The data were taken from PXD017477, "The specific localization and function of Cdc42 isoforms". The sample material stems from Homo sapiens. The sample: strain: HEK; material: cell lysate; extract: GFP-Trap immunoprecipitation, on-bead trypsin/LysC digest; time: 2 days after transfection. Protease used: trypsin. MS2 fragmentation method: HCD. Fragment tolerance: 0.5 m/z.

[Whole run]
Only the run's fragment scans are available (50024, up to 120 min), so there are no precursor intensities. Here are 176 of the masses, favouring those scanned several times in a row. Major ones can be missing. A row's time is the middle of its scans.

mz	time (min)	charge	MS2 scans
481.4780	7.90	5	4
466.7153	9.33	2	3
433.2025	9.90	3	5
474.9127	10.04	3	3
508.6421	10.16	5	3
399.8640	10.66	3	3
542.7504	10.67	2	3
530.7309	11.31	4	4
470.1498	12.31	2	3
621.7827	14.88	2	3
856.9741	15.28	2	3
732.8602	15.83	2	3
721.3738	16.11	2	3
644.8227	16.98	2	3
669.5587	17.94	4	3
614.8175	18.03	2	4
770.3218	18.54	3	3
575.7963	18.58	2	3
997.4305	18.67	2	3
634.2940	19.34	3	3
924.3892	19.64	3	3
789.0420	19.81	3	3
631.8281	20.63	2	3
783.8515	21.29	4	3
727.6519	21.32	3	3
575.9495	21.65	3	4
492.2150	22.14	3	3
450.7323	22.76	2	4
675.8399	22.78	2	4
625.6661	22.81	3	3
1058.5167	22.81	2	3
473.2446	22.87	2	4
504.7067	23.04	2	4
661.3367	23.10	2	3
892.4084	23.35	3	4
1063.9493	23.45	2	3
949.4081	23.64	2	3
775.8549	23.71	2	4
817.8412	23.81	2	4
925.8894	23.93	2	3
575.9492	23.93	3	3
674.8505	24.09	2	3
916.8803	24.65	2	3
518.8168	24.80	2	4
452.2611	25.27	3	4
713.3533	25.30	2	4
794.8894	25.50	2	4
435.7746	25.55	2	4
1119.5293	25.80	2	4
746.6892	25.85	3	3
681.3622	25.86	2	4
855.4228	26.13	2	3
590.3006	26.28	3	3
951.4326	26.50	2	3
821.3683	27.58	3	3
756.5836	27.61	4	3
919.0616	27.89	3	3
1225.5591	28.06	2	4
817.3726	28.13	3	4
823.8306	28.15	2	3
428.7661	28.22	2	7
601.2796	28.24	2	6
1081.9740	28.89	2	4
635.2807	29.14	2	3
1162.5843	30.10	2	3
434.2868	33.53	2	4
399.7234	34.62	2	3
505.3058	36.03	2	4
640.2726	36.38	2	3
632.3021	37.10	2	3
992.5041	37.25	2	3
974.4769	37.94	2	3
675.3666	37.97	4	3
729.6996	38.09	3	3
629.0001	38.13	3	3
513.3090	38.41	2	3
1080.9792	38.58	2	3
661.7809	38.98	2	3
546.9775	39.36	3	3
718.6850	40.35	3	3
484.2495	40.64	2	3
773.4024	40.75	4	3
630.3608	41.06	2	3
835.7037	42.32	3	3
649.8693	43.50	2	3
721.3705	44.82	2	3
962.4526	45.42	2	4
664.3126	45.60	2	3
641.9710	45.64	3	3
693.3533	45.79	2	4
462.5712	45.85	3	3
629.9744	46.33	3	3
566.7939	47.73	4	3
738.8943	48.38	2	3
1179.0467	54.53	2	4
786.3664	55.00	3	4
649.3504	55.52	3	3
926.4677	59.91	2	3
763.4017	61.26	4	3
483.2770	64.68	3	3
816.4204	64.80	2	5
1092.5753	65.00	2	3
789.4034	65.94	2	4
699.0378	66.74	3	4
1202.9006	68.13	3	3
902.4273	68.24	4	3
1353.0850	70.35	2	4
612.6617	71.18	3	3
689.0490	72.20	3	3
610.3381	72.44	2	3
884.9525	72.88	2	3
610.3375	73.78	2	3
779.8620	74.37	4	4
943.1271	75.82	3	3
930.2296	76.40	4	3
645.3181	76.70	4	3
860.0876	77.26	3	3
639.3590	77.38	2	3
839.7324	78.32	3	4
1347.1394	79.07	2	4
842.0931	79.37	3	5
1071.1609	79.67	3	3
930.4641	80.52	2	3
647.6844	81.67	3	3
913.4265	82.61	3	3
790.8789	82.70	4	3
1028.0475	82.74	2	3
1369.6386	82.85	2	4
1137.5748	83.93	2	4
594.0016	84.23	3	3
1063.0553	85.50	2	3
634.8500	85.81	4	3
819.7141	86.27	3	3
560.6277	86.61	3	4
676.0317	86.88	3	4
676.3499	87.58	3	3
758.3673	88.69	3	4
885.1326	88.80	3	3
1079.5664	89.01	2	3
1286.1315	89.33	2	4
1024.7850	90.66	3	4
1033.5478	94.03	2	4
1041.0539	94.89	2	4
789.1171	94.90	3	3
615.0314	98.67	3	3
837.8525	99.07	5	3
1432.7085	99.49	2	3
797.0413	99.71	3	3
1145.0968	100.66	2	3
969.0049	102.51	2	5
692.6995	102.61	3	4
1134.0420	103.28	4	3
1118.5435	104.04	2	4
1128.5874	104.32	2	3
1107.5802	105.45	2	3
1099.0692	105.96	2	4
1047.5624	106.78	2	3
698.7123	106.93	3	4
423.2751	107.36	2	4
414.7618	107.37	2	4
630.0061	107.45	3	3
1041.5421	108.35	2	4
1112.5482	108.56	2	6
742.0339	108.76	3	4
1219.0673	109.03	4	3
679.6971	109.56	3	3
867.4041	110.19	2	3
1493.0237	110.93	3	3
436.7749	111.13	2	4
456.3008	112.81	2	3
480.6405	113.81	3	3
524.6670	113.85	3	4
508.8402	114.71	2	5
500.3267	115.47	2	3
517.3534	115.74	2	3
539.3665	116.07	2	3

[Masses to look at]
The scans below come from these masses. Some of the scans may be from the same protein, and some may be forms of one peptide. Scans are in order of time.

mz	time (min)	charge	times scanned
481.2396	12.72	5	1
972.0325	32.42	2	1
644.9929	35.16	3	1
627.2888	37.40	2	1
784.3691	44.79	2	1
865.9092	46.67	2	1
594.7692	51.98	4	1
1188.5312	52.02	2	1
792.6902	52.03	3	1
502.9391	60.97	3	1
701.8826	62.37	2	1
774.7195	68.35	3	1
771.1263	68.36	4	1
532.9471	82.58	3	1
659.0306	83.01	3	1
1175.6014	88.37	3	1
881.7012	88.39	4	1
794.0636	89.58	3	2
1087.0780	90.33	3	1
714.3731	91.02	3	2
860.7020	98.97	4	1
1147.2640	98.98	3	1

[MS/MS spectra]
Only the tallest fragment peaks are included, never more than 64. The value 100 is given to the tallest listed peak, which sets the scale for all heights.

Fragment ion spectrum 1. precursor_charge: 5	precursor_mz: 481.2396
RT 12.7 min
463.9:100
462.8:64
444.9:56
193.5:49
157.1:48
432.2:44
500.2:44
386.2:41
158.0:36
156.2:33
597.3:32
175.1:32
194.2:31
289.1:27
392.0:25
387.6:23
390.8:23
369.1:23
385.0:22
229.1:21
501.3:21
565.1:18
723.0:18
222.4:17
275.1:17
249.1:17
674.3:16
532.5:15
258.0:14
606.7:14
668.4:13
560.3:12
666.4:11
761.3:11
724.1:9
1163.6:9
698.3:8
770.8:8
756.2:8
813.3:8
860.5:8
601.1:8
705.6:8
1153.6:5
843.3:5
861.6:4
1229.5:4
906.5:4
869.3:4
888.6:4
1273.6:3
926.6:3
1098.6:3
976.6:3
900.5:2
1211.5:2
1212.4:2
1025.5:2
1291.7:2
Fragment assignments: no ion series assigned
Interpretation: not identified

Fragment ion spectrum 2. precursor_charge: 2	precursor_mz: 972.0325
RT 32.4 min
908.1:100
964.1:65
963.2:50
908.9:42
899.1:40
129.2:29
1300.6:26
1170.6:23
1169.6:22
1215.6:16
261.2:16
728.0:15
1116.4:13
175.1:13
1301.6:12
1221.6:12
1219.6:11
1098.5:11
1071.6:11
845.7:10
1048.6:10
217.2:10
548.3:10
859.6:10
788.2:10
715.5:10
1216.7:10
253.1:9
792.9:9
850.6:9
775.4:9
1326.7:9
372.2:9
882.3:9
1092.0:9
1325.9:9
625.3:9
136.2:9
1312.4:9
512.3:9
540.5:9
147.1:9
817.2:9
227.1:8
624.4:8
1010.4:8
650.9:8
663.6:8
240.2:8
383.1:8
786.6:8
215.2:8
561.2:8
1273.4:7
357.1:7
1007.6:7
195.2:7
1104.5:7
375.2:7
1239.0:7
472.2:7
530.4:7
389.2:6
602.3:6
Fragment assignments: {"y1-H2O": 129.2, "y1": 147.1, "b2-NH3": 253.1, "b3": 383.1, "b4": 512.3, "y4": 530.4, "b16²⁺": 899.1, "precursor-H2O²⁺": 963.2, "y9": 1071.6, "b10": 1098.5, "y11": 1215.6, "y11 13C": 1216.7, "y12-H2O": 1326.7}
Interpretation: LRLESEGSPETLTNLRK
Estimated confidence: 99%
Alternatives: -

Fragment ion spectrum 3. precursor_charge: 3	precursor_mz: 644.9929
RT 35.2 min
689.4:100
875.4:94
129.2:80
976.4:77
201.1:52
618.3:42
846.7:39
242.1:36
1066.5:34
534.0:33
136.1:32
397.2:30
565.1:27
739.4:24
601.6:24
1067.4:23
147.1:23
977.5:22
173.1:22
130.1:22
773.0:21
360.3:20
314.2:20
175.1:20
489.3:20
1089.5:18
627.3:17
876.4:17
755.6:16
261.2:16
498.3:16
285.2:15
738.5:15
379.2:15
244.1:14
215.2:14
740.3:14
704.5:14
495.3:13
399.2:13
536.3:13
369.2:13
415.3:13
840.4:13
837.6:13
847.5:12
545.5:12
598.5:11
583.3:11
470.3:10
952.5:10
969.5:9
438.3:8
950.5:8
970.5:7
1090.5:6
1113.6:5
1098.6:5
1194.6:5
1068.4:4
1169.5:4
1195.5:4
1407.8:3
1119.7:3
Fragment assignments: {"y1-H2O": 129.2, "immonium Y": 136.1, "y1": 147.1, "b2": 242.1, "y2-NH3": 244.1, "y2": 261.2, "y6²⁺": 369.2, "y10³⁺": 399.2, "y12³⁺": 470.3, "y4": 495.3, "y9²⁺": 534.0, "y12²⁺": 704.5, "b6": 739.4, "b6 13C": 740.3, "b13²⁺": 755.6, "y13²⁺": 773.0, "y7": 840.4, "y14²⁺": 846.7, "y8": 969.5, "y9": 1066.5, "y9 13C": 1067.4, "y10": 1194.6, "y10 13C": 1195.5, "y12": 1407.8}
Interpretation: LQFHNVKPECLEAYNK
Estimated confidence: 90%
Alternatives: -

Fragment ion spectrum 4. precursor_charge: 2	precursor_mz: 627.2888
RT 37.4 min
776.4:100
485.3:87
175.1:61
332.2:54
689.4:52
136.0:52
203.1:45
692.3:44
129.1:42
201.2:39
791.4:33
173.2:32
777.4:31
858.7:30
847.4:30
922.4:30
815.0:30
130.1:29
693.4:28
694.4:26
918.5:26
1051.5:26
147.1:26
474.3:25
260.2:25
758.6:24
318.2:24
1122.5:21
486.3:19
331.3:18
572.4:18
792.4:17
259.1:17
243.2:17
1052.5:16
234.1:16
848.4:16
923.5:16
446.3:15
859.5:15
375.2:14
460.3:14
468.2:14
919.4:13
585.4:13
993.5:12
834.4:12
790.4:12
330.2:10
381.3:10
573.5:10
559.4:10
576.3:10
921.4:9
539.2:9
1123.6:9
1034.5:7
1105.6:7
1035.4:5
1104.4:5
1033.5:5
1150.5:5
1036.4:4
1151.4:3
Fragment assignments: {"y1-H2O": 129.1, "y1": 147.1, "a2": 175.1, "b2": 203.1, "y2-H2O": 243.2, "y3": 318.2, "b3": 332.2, "y5": 474.3, "y7": 692.3, "y8": 791.4, "y8 13C": 792.4, "b9-H2O": 918.5, "b9-H2O 13C": 919.4, "y9": 922.4, "y9 13C": 923.5, "b10": 993.5, "y10-H2O": 1033.5, "y10-NH3": 1034.5, "y10-NH3 13C": 1035.4, "y10": 1051.5, "y10 13C": 1052.5, "y11-H2O": 1104.4, "y11-NH3": 1105.6, "y11": 1122.5, "y11 13C": 1123.6}
Interpretation: MAEMVSMGVGNK
Estimated confidence: 99%
Alternatives: -

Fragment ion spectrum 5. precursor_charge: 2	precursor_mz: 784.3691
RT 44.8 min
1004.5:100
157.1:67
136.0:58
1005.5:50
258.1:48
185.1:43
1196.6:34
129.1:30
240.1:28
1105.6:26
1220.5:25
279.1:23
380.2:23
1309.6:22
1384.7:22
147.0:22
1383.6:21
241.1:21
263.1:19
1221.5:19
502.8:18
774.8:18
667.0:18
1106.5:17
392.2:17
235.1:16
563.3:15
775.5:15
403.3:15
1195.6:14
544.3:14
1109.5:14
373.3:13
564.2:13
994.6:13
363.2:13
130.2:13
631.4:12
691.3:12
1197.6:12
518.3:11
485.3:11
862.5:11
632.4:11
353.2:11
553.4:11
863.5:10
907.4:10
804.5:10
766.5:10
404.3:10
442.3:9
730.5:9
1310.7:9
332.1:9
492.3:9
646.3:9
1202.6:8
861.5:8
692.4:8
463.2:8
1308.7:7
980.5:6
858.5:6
Fragment assignments: {"y1-H2O": 129.1, "immonium Y": 136.0, "y1": 147.0, "a2": 157.1, "b2": 185.1, "y2-H2O": 258.1, "y3": 363.2, "b4": 463.2, "y4": 492.3, "y9²⁺": 502.8, "y10²⁺": 553.4, "y5": 563.3, "b5": 564.2, "y6": 691.3, "precursor-H2O²⁺": 775.5, "y7": 804.5, "y8": 907.4, "y9": 1004.5, "y10": 1105.6, "y10 13C": 1106.5, "y11": 1220.5, "y11 13C": 1221.5, "y12": 1383.6, "y12 13C": 1384.7}
Interpretation: AIYDTPCIQAESEK
Estimated confidence: 90%
Alternatives: -

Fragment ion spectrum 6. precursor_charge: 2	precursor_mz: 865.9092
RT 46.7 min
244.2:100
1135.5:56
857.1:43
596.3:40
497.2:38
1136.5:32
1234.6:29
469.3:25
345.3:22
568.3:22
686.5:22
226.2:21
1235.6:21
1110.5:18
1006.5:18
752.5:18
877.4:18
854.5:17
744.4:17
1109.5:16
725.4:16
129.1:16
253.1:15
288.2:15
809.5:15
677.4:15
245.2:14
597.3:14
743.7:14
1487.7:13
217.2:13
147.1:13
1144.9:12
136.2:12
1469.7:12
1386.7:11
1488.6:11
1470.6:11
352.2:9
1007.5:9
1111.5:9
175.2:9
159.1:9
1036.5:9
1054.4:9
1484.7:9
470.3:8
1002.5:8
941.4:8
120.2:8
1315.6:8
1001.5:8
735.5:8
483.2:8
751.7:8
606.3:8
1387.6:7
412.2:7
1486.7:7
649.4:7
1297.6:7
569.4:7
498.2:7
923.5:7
Fragment assignments: {"y1-H2O": 129.1, "y1": 147.1, "a2": 217.2, "y2-H2O": 226.2, "y2": 244.2, "y3": 345.3, "y5-H2O or a4": 469.3, "b4": 497.2, "b4 13C": 498.2, "a5 or y11²⁺": 568.3, "b5": 596.3, "b5 13C": 597.3, "b12-H2O²⁺": 649.4, "y7 or y13-H2O²⁺": 677.4, "y13²⁺": 686.5, "b6": 725.4, "y15²⁺": 809.5, "b7": 854.5, "precursor-H2O²⁺": 857.1, "y9": 877.4, "b8-H2O": 923.5, "b8": 941.4, "y10": 1006.5, "y10 13C": 1007.5, "b9-H2O": 1036.5, "b9": 1054.4, "y11": 1135.5, "y11 13C": 1136.5, "y12": 1234.6, "y12 13C": 1235.6, "b12-H2O": 1297.6, "b12": 1315.6, "b13": 1386.7, "b13 13C": 1387.6, "b14-H2O or y14-NH3": 1469.7, "y14": 1486.7, "b14": 1487.7, "b14 13C": 1488.6}
Interpretation: IMDHVEESLCSAATPK
Estimated confidence: 90%
Alternatives: -

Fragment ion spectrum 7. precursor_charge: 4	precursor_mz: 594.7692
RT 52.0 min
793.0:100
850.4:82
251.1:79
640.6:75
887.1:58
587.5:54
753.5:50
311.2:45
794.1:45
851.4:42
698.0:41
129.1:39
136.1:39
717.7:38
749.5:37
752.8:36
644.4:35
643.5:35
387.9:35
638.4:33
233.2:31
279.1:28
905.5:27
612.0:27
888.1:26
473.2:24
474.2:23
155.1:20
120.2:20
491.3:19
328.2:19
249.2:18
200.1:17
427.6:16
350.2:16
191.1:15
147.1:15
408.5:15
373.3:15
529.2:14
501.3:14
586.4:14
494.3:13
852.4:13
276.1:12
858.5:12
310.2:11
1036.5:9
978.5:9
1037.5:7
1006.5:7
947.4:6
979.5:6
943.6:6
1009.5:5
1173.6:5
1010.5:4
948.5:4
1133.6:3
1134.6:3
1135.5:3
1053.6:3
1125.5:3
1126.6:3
Fragment assignments: {"immonium F": 120.2, "immonium Y": 136.1, "b2": 200.1, "y3²⁺": 251.1, "b3-H2O": 310.2, "b3": 328.2, "y10³⁺": 427.6, "b4-H2O": 473.2, "b4": 491.3, "y3": 501.3, "y13³⁺": 529.2, "b5-H2O": 586.4, "y9²⁺": 612.0, "y4": 638.4, "y10²⁺": 640.6, "b6-NH3": 644.4, "y11²⁺": 698.0, "y12²⁺": 749.5, "y5": 753.5, "y13²⁺": 793.0, "y6": 850.4, "y6 13C": 851.4, "y14²⁺": 858.5, "y15²⁺": 887.1, "y16²⁺": 943.6, "y7": 978.5, "y7 13C": 979.5, "y8": 1125.5}
Interpretation: QAQYLGMSCDGPFKPDHYRY
Estimated confidence: 90%
Alternatives: -

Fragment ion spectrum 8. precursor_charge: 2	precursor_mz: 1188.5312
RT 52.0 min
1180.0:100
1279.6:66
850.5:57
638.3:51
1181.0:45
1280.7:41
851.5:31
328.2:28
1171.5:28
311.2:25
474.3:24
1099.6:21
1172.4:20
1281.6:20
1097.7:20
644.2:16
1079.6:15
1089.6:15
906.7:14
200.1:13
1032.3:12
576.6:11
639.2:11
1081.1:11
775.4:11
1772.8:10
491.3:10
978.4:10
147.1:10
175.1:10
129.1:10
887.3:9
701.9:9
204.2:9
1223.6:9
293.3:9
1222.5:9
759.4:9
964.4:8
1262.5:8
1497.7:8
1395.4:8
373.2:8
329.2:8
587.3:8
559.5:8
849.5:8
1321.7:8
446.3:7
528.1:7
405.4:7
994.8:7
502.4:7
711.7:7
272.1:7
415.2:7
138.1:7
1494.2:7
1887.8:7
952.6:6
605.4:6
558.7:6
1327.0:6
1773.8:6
The same neutral mass as scan 7, at another charge and at about the same time. The peaks in common include that scan's b2, b3, b4, y4, y6 and y7.
Fragment assignments: {"b2": 200.1, "b3-NH3": 311.2, "b3": 328.2, "b4-NH3": 474.3, "b4": 491.3, "b5-NH3": 587.3, "y4": 638.3, "y4 13C": 639.2, "b6-NH3": 644.2, "b7-NH3": 775.4, "y14-H2O²⁺": 849.5, "y6": 850.5, "y6 13C": 851.5, "b9-H2O": 964.4, "y7": 978.4, "y9": 1222.5, "a12": 1223.6, "y10": 1279.6, "y10 13C": 1280.7, "y12": 1497.7, "y15": 1772.8, "y15 13C": 1773.8}
Interpretation: QAQYLGMSCDGPFKPDHYRY
Estimated confidence: 90%
Alternatives: -

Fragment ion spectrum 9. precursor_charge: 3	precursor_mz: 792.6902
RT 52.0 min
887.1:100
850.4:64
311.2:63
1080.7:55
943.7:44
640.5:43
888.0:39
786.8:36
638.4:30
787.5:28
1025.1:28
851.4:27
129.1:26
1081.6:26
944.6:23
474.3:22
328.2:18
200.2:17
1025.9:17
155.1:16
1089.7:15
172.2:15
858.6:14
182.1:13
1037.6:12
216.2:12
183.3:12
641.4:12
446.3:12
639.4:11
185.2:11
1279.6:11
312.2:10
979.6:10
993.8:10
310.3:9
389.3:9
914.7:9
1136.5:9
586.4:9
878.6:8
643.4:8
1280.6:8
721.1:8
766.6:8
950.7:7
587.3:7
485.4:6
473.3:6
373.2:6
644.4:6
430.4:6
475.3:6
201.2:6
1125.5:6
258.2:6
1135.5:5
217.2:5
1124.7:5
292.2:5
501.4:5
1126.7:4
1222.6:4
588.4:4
The same neutral mass as scan 8, in a different charge state and at about the same time. Shared peaks include that scan's b2, b3, y4, y6, y9 and y10.
Fragment assignments: {"a2": 172.2, "y1": 182.1, "b2": 200.2, "b3-H2O": 310.3, "b3-NH3": 311.2, "b3": 328.2, "b4-H2O": 473.3, "b4-NH3": 474.3, "b4-NH3 13C": 475.3, "y3": 501.4, "b5-H2O": 586.4, "y4": 638.4, "y4 13C": 639.4, "y10²⁺": 640.5, "b6-H2O": 643.4, "precursor-H2O³⁺": 786.8, "y6": 850.4, "y6 13C": 851.4, "y14²⁺": 858.6, "y15²⁺": 887.1, "y16²⁺": 943.7, "y17²⁺": 1025.1, "y19²⁺": 1124.7, "y8": 1125.5, "y8 13C": 1126.7, "b11-H2O": 1136.5, "y9": 1222.6, "y10": 1279.6, "y10 13C": 1280.6}
Interpretation: QAQYLGMSCDGPFKPDHYRY
Estimated confidence: 90%
Alternatives: -

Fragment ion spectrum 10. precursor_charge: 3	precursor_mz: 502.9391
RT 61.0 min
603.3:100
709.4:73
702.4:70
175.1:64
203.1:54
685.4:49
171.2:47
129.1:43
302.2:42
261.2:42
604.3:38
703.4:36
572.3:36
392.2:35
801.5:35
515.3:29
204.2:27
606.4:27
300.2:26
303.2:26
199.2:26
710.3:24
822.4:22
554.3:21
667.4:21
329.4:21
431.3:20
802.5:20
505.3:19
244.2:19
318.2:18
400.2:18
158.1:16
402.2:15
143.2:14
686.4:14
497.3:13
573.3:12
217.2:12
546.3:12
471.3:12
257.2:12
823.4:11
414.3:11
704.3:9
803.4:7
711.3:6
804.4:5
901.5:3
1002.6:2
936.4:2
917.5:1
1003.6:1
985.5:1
Fragment assignments: {"y1-H2O": 129.1, "a2": 143.2, "b2": 171.2, "y2-NH3": 244.2, "y2": 261.2, "y3": 392.2, "b8²⁺": 400.2, "b4": 414.3, "b5": 471.3, "precursor-H2O³⁺": 497.3, "y4": 505.3, "b6-H2O": 554.3, "b6": 572.3, "b6 13C": 573.3, "y5": 606.4, "b7-H2O": 667.4, "b7": 685.4, "b7 13C": 686.4, "y6": 709.4, "y6 13C": 710.3, "y7": 822.4, "y7 13C": 823.4, "b9": 901.5, "b10-NH3": 985.5, "b10": 1002.6, "b10 13C": 1003.6}
Interpretation: GLKDGTILCTLMNK
Estimated confidence: 90%
Alternatives: -

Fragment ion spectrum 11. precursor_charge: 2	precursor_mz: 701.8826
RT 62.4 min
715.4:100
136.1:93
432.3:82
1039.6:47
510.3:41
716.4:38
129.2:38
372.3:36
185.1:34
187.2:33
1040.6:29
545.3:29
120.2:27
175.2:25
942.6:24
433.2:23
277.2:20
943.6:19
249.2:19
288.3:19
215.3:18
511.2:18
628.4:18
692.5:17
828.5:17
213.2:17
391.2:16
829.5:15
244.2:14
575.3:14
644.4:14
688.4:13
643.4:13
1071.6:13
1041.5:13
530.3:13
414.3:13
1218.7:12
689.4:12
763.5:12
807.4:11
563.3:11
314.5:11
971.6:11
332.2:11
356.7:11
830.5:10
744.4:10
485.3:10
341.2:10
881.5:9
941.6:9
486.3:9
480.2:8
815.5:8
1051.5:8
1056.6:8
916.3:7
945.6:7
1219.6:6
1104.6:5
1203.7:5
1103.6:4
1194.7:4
Fragment assignments: {"immonium F": 120.2, "y1-H2O": 129.2, "b2": 185.1, "b3": 332.2, "y4-H2O": 414.3, "y4": 432.3, "b5": 575.3, "b6": 688.4, "y7": 715.4, "y7 13C": 716.4, "y8": 828.5, "y9": 942.6, "b9": 971.6, "b10-NH3": 1051.5, "y10": 1071.6, "y11": 1218.7, "y11 13C": 1219.6}
Interpretation: LAFENLPSVPTSK
Estimated confidence: 99%
Alternatives: -

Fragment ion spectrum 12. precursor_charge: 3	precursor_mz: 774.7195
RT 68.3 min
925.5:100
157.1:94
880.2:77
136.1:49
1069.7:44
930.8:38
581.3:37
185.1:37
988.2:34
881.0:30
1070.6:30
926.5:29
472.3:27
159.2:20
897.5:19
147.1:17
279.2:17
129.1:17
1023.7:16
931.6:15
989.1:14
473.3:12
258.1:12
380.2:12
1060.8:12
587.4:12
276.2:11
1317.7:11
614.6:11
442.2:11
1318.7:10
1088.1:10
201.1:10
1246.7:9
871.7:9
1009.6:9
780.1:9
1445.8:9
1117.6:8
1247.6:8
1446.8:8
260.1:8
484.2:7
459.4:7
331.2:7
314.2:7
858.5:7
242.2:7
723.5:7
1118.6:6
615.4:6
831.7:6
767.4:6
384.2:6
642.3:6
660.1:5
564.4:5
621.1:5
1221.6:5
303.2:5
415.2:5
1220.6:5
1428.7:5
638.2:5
Against scan 5, the neutral mass is about 754.41 Da heavier. Shared peaks include that scan's b2, b5 and y1. Shifted by that mass, divided by the ion's charge: that scan's y3 to 1117.6 (y9 here), y4 to 1246.7 (y10 here), y5 to 1317.7 (y11 here), y6 to 1445.8 (y12 here), y9²⁺ to 880.2 (y15²⁺ here).
Fragment assignments: {"y1-H2O": 129.1, "immonium Y": 136.1, "y1": 147.1, "a2": 157.1, "immonium W": 159.2, "b2": 185.1, "y2-H2O": 242.2, "y2": 260.1, "y3-NH3": 314.2, "y3": 331.2, "y4-NH3": 442.2, "y4": 459.4, "b5": 564.4, "y5": 587.4, "y12²⁺": 723.5, "y13²⁺": 780.1, "y14²⁺": 831.7, "y15²⁺": 880.2, "y16²⁺": 930.8, "y17²⁺": 988.2, "y18-H2O²⁺": 1060.8, "y18²⁺": 1069.7, "y9": 1117.6, "y9 13C": 1118.6, "y10": 1246.7, "y10 13C": 1247.6, "y11": 1317.7, "y11 13C": 1318.7, "y12-NH3": 1428.7, "y12": 1445.8, "y12 13C": 1446.8}
Interpretation: AIYDTPCIQAESEKWQQALK
Estimated confidence: 90%
Alternatives: -

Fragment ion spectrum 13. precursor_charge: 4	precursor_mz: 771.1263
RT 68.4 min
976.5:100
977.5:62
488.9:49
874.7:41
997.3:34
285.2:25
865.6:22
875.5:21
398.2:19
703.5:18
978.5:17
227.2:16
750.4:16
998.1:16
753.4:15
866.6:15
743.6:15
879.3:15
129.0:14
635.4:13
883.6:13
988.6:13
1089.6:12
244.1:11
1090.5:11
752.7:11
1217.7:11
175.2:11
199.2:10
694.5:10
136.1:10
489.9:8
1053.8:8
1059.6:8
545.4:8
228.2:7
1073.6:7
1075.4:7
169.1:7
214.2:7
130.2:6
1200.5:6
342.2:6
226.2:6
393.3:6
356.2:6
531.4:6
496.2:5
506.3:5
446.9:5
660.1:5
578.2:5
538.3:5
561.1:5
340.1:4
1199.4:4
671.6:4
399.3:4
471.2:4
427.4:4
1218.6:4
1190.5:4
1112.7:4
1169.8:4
Fragment assignments: {"immonium Y": 136.1, "y1": 175.2, "b2": 285.2, "y3": 393.3, "b3": 398.2, "b3 13C": 399.3, "y8²⁺": 488.9, "y4": 506.3, "y9²⁺": 545.4, "y5": 635.4, "b12²⁺": 703.5, "y6": 750.4, "b13²⁺": 752.7, "b16-H2O²⁺": 874.7, "y7": 879.3, "b16²⁺": 883.6, "y8": 976.5, "y8 13C": 977.5, "b18²⁺": 997.3, "b19²⁺": 1053.8, "y9": 1089.6, "y10-NH3": 1200.5, "y10": 1217.7, "y10 13C": 1218.6}
Interpretation: FHIYNGTRPCESVSSSVQLPEDELFAR
Estimated confidence: 90%
Alternatives: -

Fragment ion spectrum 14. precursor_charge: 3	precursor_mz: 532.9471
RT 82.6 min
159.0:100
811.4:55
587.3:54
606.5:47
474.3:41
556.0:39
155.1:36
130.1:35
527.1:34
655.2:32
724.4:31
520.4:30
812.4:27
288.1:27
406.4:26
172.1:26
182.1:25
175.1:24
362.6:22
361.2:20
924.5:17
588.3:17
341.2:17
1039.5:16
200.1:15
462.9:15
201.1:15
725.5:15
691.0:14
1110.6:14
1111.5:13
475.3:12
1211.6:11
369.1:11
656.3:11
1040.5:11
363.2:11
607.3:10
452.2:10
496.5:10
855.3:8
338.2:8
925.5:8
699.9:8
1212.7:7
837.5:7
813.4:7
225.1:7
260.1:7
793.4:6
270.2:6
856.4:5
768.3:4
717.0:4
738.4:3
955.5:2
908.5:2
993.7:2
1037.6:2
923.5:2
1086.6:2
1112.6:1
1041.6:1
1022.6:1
Fragment assignments: {"immonium W": 159.0, "a2": 172.1, "y1": 175.1, "b2-H2O": 182.1, "b2": 200.1, "y2": 361.2, "y5²⁺": 362.6, "b3-NH3": 369.1, "y6²⁺": 406.4, "y7²⁺": 462.9, "y3": 474.3, "y3 13C": 475.3, "y8²⁺": 520.4, "precursor-H2O³⁺": 527.1, "y9²⁺": 556.0, "y4": 587.3, "y4 13C": 588.3, "y10²⁺": 606.5, "b6-H2O": 655.2, "b6-H2O 13C": 656.3, "y5": 724.4, "y5 13C": 725.5, "b7-H2O": 768.3, "y6-H2O": 793.4, "y6": 811.4, "y6 13C": 812.4, "y7": 924.5, "y7 13C": 925.5, "y8": 1039.5, "y8 13C": 1040.5, "y9": 1110.6, "y10": 1211.6, "y10 13C": 1212.7}
Interpretation: QAWTADISHLLWR
Estimated confidence: 99%
Alternatives: -

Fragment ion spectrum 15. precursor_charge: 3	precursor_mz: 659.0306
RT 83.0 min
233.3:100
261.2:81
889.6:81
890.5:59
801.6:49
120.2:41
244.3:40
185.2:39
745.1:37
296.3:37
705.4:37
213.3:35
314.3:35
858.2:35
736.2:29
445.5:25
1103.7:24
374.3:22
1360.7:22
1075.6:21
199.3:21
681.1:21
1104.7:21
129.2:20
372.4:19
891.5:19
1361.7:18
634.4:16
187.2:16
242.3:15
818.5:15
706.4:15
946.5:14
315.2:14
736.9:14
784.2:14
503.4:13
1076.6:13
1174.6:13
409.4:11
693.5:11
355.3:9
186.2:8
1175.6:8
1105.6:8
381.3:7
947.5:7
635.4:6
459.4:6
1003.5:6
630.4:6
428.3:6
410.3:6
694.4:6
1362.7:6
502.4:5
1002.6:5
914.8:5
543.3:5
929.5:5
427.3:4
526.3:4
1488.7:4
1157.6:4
Fragment assignments: {"immonium F": 120.2, "y1-H2O": 129.2, "a2": 233.3, "y2": 244.3, "b2": 261.2, "y3-NH3": 355.3, "y3": 372.4, "b3": 374.3, "a4": 459.4, "y4": 503.4, "y5": 634.4, "y5 13C": 635.4, "y12²⁺": 681.1, "y6": 705.4, "y6 13C": 706.4, "y13-H2O²⁺": 736.2, "b13²⁺": 736.9, "y13²⁺": 745.1, "y14²⁺ or b7": 801.6, "y7": 818.5, "y15²⁺": 858.2, "y8-NH3": 929.5, "y8": 946.5, "y8 13C": 947.5, "y9": 1075.6, "y9 13C": 1076.6, "y10": 1174.6, "y10 13C": 1175.6, "y12": 1360.7, "y12 13C": 1361.7, "y13": 1488.7}
Interpretation: FLILQGEVEQIAMMKPK
Estimated confidence: 99%
Alternatives: -

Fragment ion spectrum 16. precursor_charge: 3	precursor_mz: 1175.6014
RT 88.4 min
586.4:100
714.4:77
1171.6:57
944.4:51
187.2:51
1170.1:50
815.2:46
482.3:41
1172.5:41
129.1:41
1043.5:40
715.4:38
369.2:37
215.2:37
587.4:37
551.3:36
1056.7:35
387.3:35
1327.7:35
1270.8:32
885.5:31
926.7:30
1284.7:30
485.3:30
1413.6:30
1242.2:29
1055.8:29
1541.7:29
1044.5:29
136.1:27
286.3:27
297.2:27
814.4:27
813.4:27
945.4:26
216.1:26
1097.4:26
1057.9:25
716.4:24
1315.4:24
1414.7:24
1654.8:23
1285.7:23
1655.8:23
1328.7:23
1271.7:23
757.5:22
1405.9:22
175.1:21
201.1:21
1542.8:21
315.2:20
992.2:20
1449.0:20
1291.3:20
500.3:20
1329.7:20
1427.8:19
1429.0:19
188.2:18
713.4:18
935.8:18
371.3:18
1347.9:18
Fragment assignments: {"y1-H2O": 129.1, "immonium Y": 136.1, "a2": 187.2, "b2": 215.2, "b3": 286.3, "b4-H2O": 369.2, "b4": 387.3, "b5-H2O": 482.3, "b5": 500.3, "y5": 551.3, "y10²⁺": 586.4, "y6": 714.4, "y6 13C": 715.4, "b7": 757.5, "y7": 815.2, "b8": 885.5, "y8": 944.4, "y8 13C": 945.4, "y9": 1043.5, "y9 13C": 1044.5, "b20²⁺": 1056.7, "y10": 1171.6, "y11": 1284.7, "y11 13C": 1285.7, "b24²⁺": 1291.3, "y12": 1413.6, "y12 13C": 1414.7, "y13": 1541.7, "y13 13C": 1542.8, "y14": 1654.8}
Interpretation: TLATIKEQN[+0.9840]GDVKEAASILQELQVETYGSMEK
Estimated confidence: 65%
Alternatives: TLATIKEQNGDVKEAASILQELQVETYGSMEK via the M+1 peak (prob. 20%)
Deamidation and a 13C precursor both add about 1 Da.

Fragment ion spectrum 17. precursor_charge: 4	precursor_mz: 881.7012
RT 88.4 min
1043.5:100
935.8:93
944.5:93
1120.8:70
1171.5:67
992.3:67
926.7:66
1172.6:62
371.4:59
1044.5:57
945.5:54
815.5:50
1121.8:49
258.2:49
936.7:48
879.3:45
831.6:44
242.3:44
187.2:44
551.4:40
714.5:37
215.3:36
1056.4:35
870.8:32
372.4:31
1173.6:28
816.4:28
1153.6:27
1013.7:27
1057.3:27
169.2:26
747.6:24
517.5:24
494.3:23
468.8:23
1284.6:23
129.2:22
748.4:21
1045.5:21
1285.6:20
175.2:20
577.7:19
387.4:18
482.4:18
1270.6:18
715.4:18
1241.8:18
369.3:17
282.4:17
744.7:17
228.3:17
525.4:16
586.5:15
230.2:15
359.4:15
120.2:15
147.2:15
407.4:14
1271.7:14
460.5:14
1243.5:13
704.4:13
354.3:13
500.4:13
Fragment assignments: {"y1-H2O": 129.2, "y1": 147.2, "a2": 187.2, "b2": 215.3, "a3": 258.2, "a4": 359.4, "b4-H2O": 369.3, "b4": 387.4, "y3": 407.4, "b5-H2O": 482.4, "y4": 494.3, "b5": 500.4, "y5": 551.4, "y6": 714.5, "y6 13C": 715.4, "b21³⁺": 747.6, "y7": 815.5, "y7 13C": 816.4, "b17²⁺": 879.3, "b18-H2O²⁺": 926.7, "b18²⁺": 935.8, "y8": 944.5, "y8 13C": 945.5, "b19²⁺": 992.3, "y9": 1043.5, "y9 13C": 1044.5, "b20²⁺": 1056.4, "b21²⁺": 1120.8, "y10-H2O or b11-H2O": 1153.6, "y10": 1171.5, "y10 13C": 1172.6, "b12": 1270.6, "b12 13C": 1271.7, "y11": 1284.6, "y11 13C": 1285.6}
Interpretation: TLATIKEQNGDVKEAASILQELQVETYGSMEK
Estimated confidence: 99%
Alternatives: -

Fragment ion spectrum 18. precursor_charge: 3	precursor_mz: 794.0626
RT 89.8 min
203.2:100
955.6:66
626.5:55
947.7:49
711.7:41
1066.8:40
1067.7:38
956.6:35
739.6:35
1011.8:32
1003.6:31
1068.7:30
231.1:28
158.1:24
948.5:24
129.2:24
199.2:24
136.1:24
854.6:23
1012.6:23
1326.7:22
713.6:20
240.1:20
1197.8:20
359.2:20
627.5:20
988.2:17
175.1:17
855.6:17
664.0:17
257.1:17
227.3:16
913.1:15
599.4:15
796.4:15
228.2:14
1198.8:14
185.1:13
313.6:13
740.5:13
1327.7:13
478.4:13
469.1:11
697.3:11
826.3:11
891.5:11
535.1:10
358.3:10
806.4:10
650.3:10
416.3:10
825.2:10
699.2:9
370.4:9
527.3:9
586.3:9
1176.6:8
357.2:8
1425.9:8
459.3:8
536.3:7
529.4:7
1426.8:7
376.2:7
Fragment assignments: no ion series assigned
Interpretation: no confident match

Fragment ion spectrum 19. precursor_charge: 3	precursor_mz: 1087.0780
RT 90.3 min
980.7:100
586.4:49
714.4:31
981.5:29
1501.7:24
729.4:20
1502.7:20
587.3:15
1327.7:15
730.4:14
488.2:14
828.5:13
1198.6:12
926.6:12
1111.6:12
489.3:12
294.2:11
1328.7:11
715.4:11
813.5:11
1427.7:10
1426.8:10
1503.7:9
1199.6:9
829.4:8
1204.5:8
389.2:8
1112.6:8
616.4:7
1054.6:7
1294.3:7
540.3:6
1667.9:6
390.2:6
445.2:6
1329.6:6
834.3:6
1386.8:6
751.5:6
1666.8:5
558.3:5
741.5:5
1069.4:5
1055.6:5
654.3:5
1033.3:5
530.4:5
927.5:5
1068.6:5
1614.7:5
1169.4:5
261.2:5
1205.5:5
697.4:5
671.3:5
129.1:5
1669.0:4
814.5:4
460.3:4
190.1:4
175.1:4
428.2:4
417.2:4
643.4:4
Fragment assignments: no ion series assigned
Interpretation: unassigned

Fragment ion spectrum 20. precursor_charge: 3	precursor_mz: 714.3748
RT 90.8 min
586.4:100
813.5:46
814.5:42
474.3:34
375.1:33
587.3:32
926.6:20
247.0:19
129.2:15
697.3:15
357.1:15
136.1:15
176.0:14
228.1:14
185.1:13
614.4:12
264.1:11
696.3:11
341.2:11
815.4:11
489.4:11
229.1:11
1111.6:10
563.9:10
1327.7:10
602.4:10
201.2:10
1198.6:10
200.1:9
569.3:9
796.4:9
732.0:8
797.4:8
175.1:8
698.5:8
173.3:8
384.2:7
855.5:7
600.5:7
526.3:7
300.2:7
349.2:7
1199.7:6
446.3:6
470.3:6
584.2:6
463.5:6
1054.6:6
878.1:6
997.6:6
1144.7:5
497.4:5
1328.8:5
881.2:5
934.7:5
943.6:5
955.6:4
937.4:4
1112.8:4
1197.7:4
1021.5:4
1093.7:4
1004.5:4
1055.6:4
Fragment assignments: {"y1-H2O": 129.2, "b7²⁺": 357.1, "b5": 470.3, "b11-H2O²⁺": 526.3, "y5": 614.4, "b8-NH3 or y7-H2O": 796.4, "b8": 813.5, "y8-NH3 or y17-H2O²⁺": 926.6, "y8": 943.6, "y9-H2O": 1054.6, "b12": 1198.6, "b12 13C": 1199.7, "b13": 1327.7}
Interpretation: AAEVVKNTNAAEESLPEIQK
Estimated confidence: 75%
Alternatives: -

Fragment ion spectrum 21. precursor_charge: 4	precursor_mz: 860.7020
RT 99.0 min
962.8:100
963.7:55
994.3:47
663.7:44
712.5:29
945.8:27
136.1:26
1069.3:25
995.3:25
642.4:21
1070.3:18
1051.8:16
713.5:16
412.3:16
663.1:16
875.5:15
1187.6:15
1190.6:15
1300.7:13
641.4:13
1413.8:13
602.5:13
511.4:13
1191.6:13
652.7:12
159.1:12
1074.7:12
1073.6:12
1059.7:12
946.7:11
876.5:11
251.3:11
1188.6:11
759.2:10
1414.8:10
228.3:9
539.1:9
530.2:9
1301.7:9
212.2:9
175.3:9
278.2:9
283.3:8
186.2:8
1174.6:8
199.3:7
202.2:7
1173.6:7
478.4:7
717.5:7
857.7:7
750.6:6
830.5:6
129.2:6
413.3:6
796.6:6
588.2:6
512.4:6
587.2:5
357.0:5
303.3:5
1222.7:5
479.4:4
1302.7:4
Fragment assignments: {"immonium Y": 136.1, "immonium W": 159.1, "b2": 251.3, "y2": 303.3, "b6²⁺": 357.0, "b4": 478.4, "b9²⁺": 539.1, "y4": 602.5, "b5": 641.4, "b11²⁺": 652.7, "b6": 712.5, "b6 13C": 713.5, "y5": 717.5, "b13²⁺": 759.2, "y6": 830.5, "b7": 875.5, "b7 13C": 876.5, "y16²⁺": 962.8, "y18²⁺": 1069.3, "y8": 1073.6, "y9": 1187.6, "y9 13C": 1188.6, "b10": 1190.6, "b10 13C": 1191.6, "y10": 1300.7, "y10 13C": 1301.7, "y11": 1413.8, "y11 13C": 1414.8}
Interpretation: HLLNYAYNSNINVPNAEVLLNNEIDWLKR
Estimated confidence: 99%
Alternatives: -

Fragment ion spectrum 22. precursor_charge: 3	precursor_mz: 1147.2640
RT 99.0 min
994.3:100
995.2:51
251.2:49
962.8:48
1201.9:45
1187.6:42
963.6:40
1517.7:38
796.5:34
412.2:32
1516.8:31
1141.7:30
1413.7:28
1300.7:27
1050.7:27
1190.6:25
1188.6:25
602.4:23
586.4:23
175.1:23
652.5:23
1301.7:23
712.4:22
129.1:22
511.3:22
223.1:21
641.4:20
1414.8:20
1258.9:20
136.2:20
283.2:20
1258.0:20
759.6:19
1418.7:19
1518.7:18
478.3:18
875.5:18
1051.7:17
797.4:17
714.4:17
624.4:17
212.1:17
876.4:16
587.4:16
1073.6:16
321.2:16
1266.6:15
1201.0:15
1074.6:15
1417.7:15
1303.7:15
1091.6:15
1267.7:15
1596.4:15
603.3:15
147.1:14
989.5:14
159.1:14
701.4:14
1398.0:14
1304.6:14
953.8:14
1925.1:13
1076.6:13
The same neutral mass as scan 21, at another charge and at about the same time. Recurring here: that scan's b10, b11²⁺, y4, y8, y9, y10, y11 and y16²⁺.
Fragment assignments: {"immonium Y": 136.2, "immonium W": 159.1, "y1": 175.1, "a2": 223.1, "b2": 251.2, "b5²⁺": 321.2, "b4": 478.3, "y4": 602.4, "b5-NH3": 624.4, "b5": 641.4, "b11²⁺": 652.5, "b6": 712.4, "b7": 875.5, "y16²⁺": 962.8, "b8": 989.5, "y8": 1073.6, "b9": 1076.6, "y9": 1187.6, "y9 13C": 1188.6, "b10": 1190.6, "y10": 1300.7, "y10 13C": 1301.7, "b11": 1303.7, "b11 13C": 1304.6, "y11": 1413.7, "y11 13C": 1414.8, "b12": 1417.7, "b13": 1516.8}
Interpretation: HLLNYAYNSNINVPNAEVLLNNEIDWLKR
Estimated confidence: 99%
Alternatives: -

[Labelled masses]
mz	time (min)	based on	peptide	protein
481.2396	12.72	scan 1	unassigned	-
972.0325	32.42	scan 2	LRLESEGSPETLTNLRK	HACD3
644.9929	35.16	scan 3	LQFHNVKPECLEAYNK	NIPSNAP2
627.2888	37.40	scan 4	MAEMVSMGVGNK	PLEKHG4
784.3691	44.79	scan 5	AIYDTPCIQAESEK	PSMD12
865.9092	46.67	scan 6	IMDHVEESLCSAATPK	BRAT1
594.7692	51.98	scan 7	QAQYLGMSCDGPFKPDHYRY	AHCY
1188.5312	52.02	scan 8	QAQYLGMSCDGPFKPDHYRY	AHCY
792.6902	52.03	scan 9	QAQYLGMSCDGPFKPDHYRY	AHCY
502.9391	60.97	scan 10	GLKDGTILCTLMNK	CNN2
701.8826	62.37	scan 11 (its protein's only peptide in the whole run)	LAFENLPSVPTSK	SPG11 (rests on one peptide)
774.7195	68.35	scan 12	AIYDTPCIQAESEKWQQALK	PSMD12
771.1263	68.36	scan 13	FHIYNGTRPCESVSSSVQLPEDELFAR	USP9X
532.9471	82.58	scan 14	QAWTADISHLLWR	PLEKHG4
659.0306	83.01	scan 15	FLILQGEVEQIAMMKPK	SMC4
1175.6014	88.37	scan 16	TLATIKEQN[+0.9840]GDVKEAASILQELQVETYGSMEK (uncertain)	PSMD12
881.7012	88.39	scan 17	TLATIKEQNGDVKEAASILQELQVETYGSMEK	PSMD12
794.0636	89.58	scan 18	unassigned	-
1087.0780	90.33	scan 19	unassigned	-
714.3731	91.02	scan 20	AAEVVKNTNAAEESLPEIQK (uncertain)	SMC4, if the peptide is right
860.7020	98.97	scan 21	HLLNYAYNSNINVPNAEVLLNNEIDWLKR	USP9X
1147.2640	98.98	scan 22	HLLNYAYNSNINVPNAEVLLNNEIDWLKR	USP9X

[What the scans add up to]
- Scans 4 and 14: 2 peptides of Puratrophin-1 (PLEKHG4, Q58EX7). These scans cover residues 1016-1028 and 1038-1049 of its 1191 residues.
- Scans 5, 12, 16 and 17: 3 peptides of 26S proteasome non-ATPase regulatory subunit 12 (PSMD12, O00232). These scans cover residues 148-179 and 249-268 of its 456 residues.
- Scans 13, 21 and 22: 2 peptides of Ubiquitin carboxyl-terminal hydrolase 9X (USP9X, Q93008). These scans cover residues 184-210 and 1381-1409 of its 2554 residues.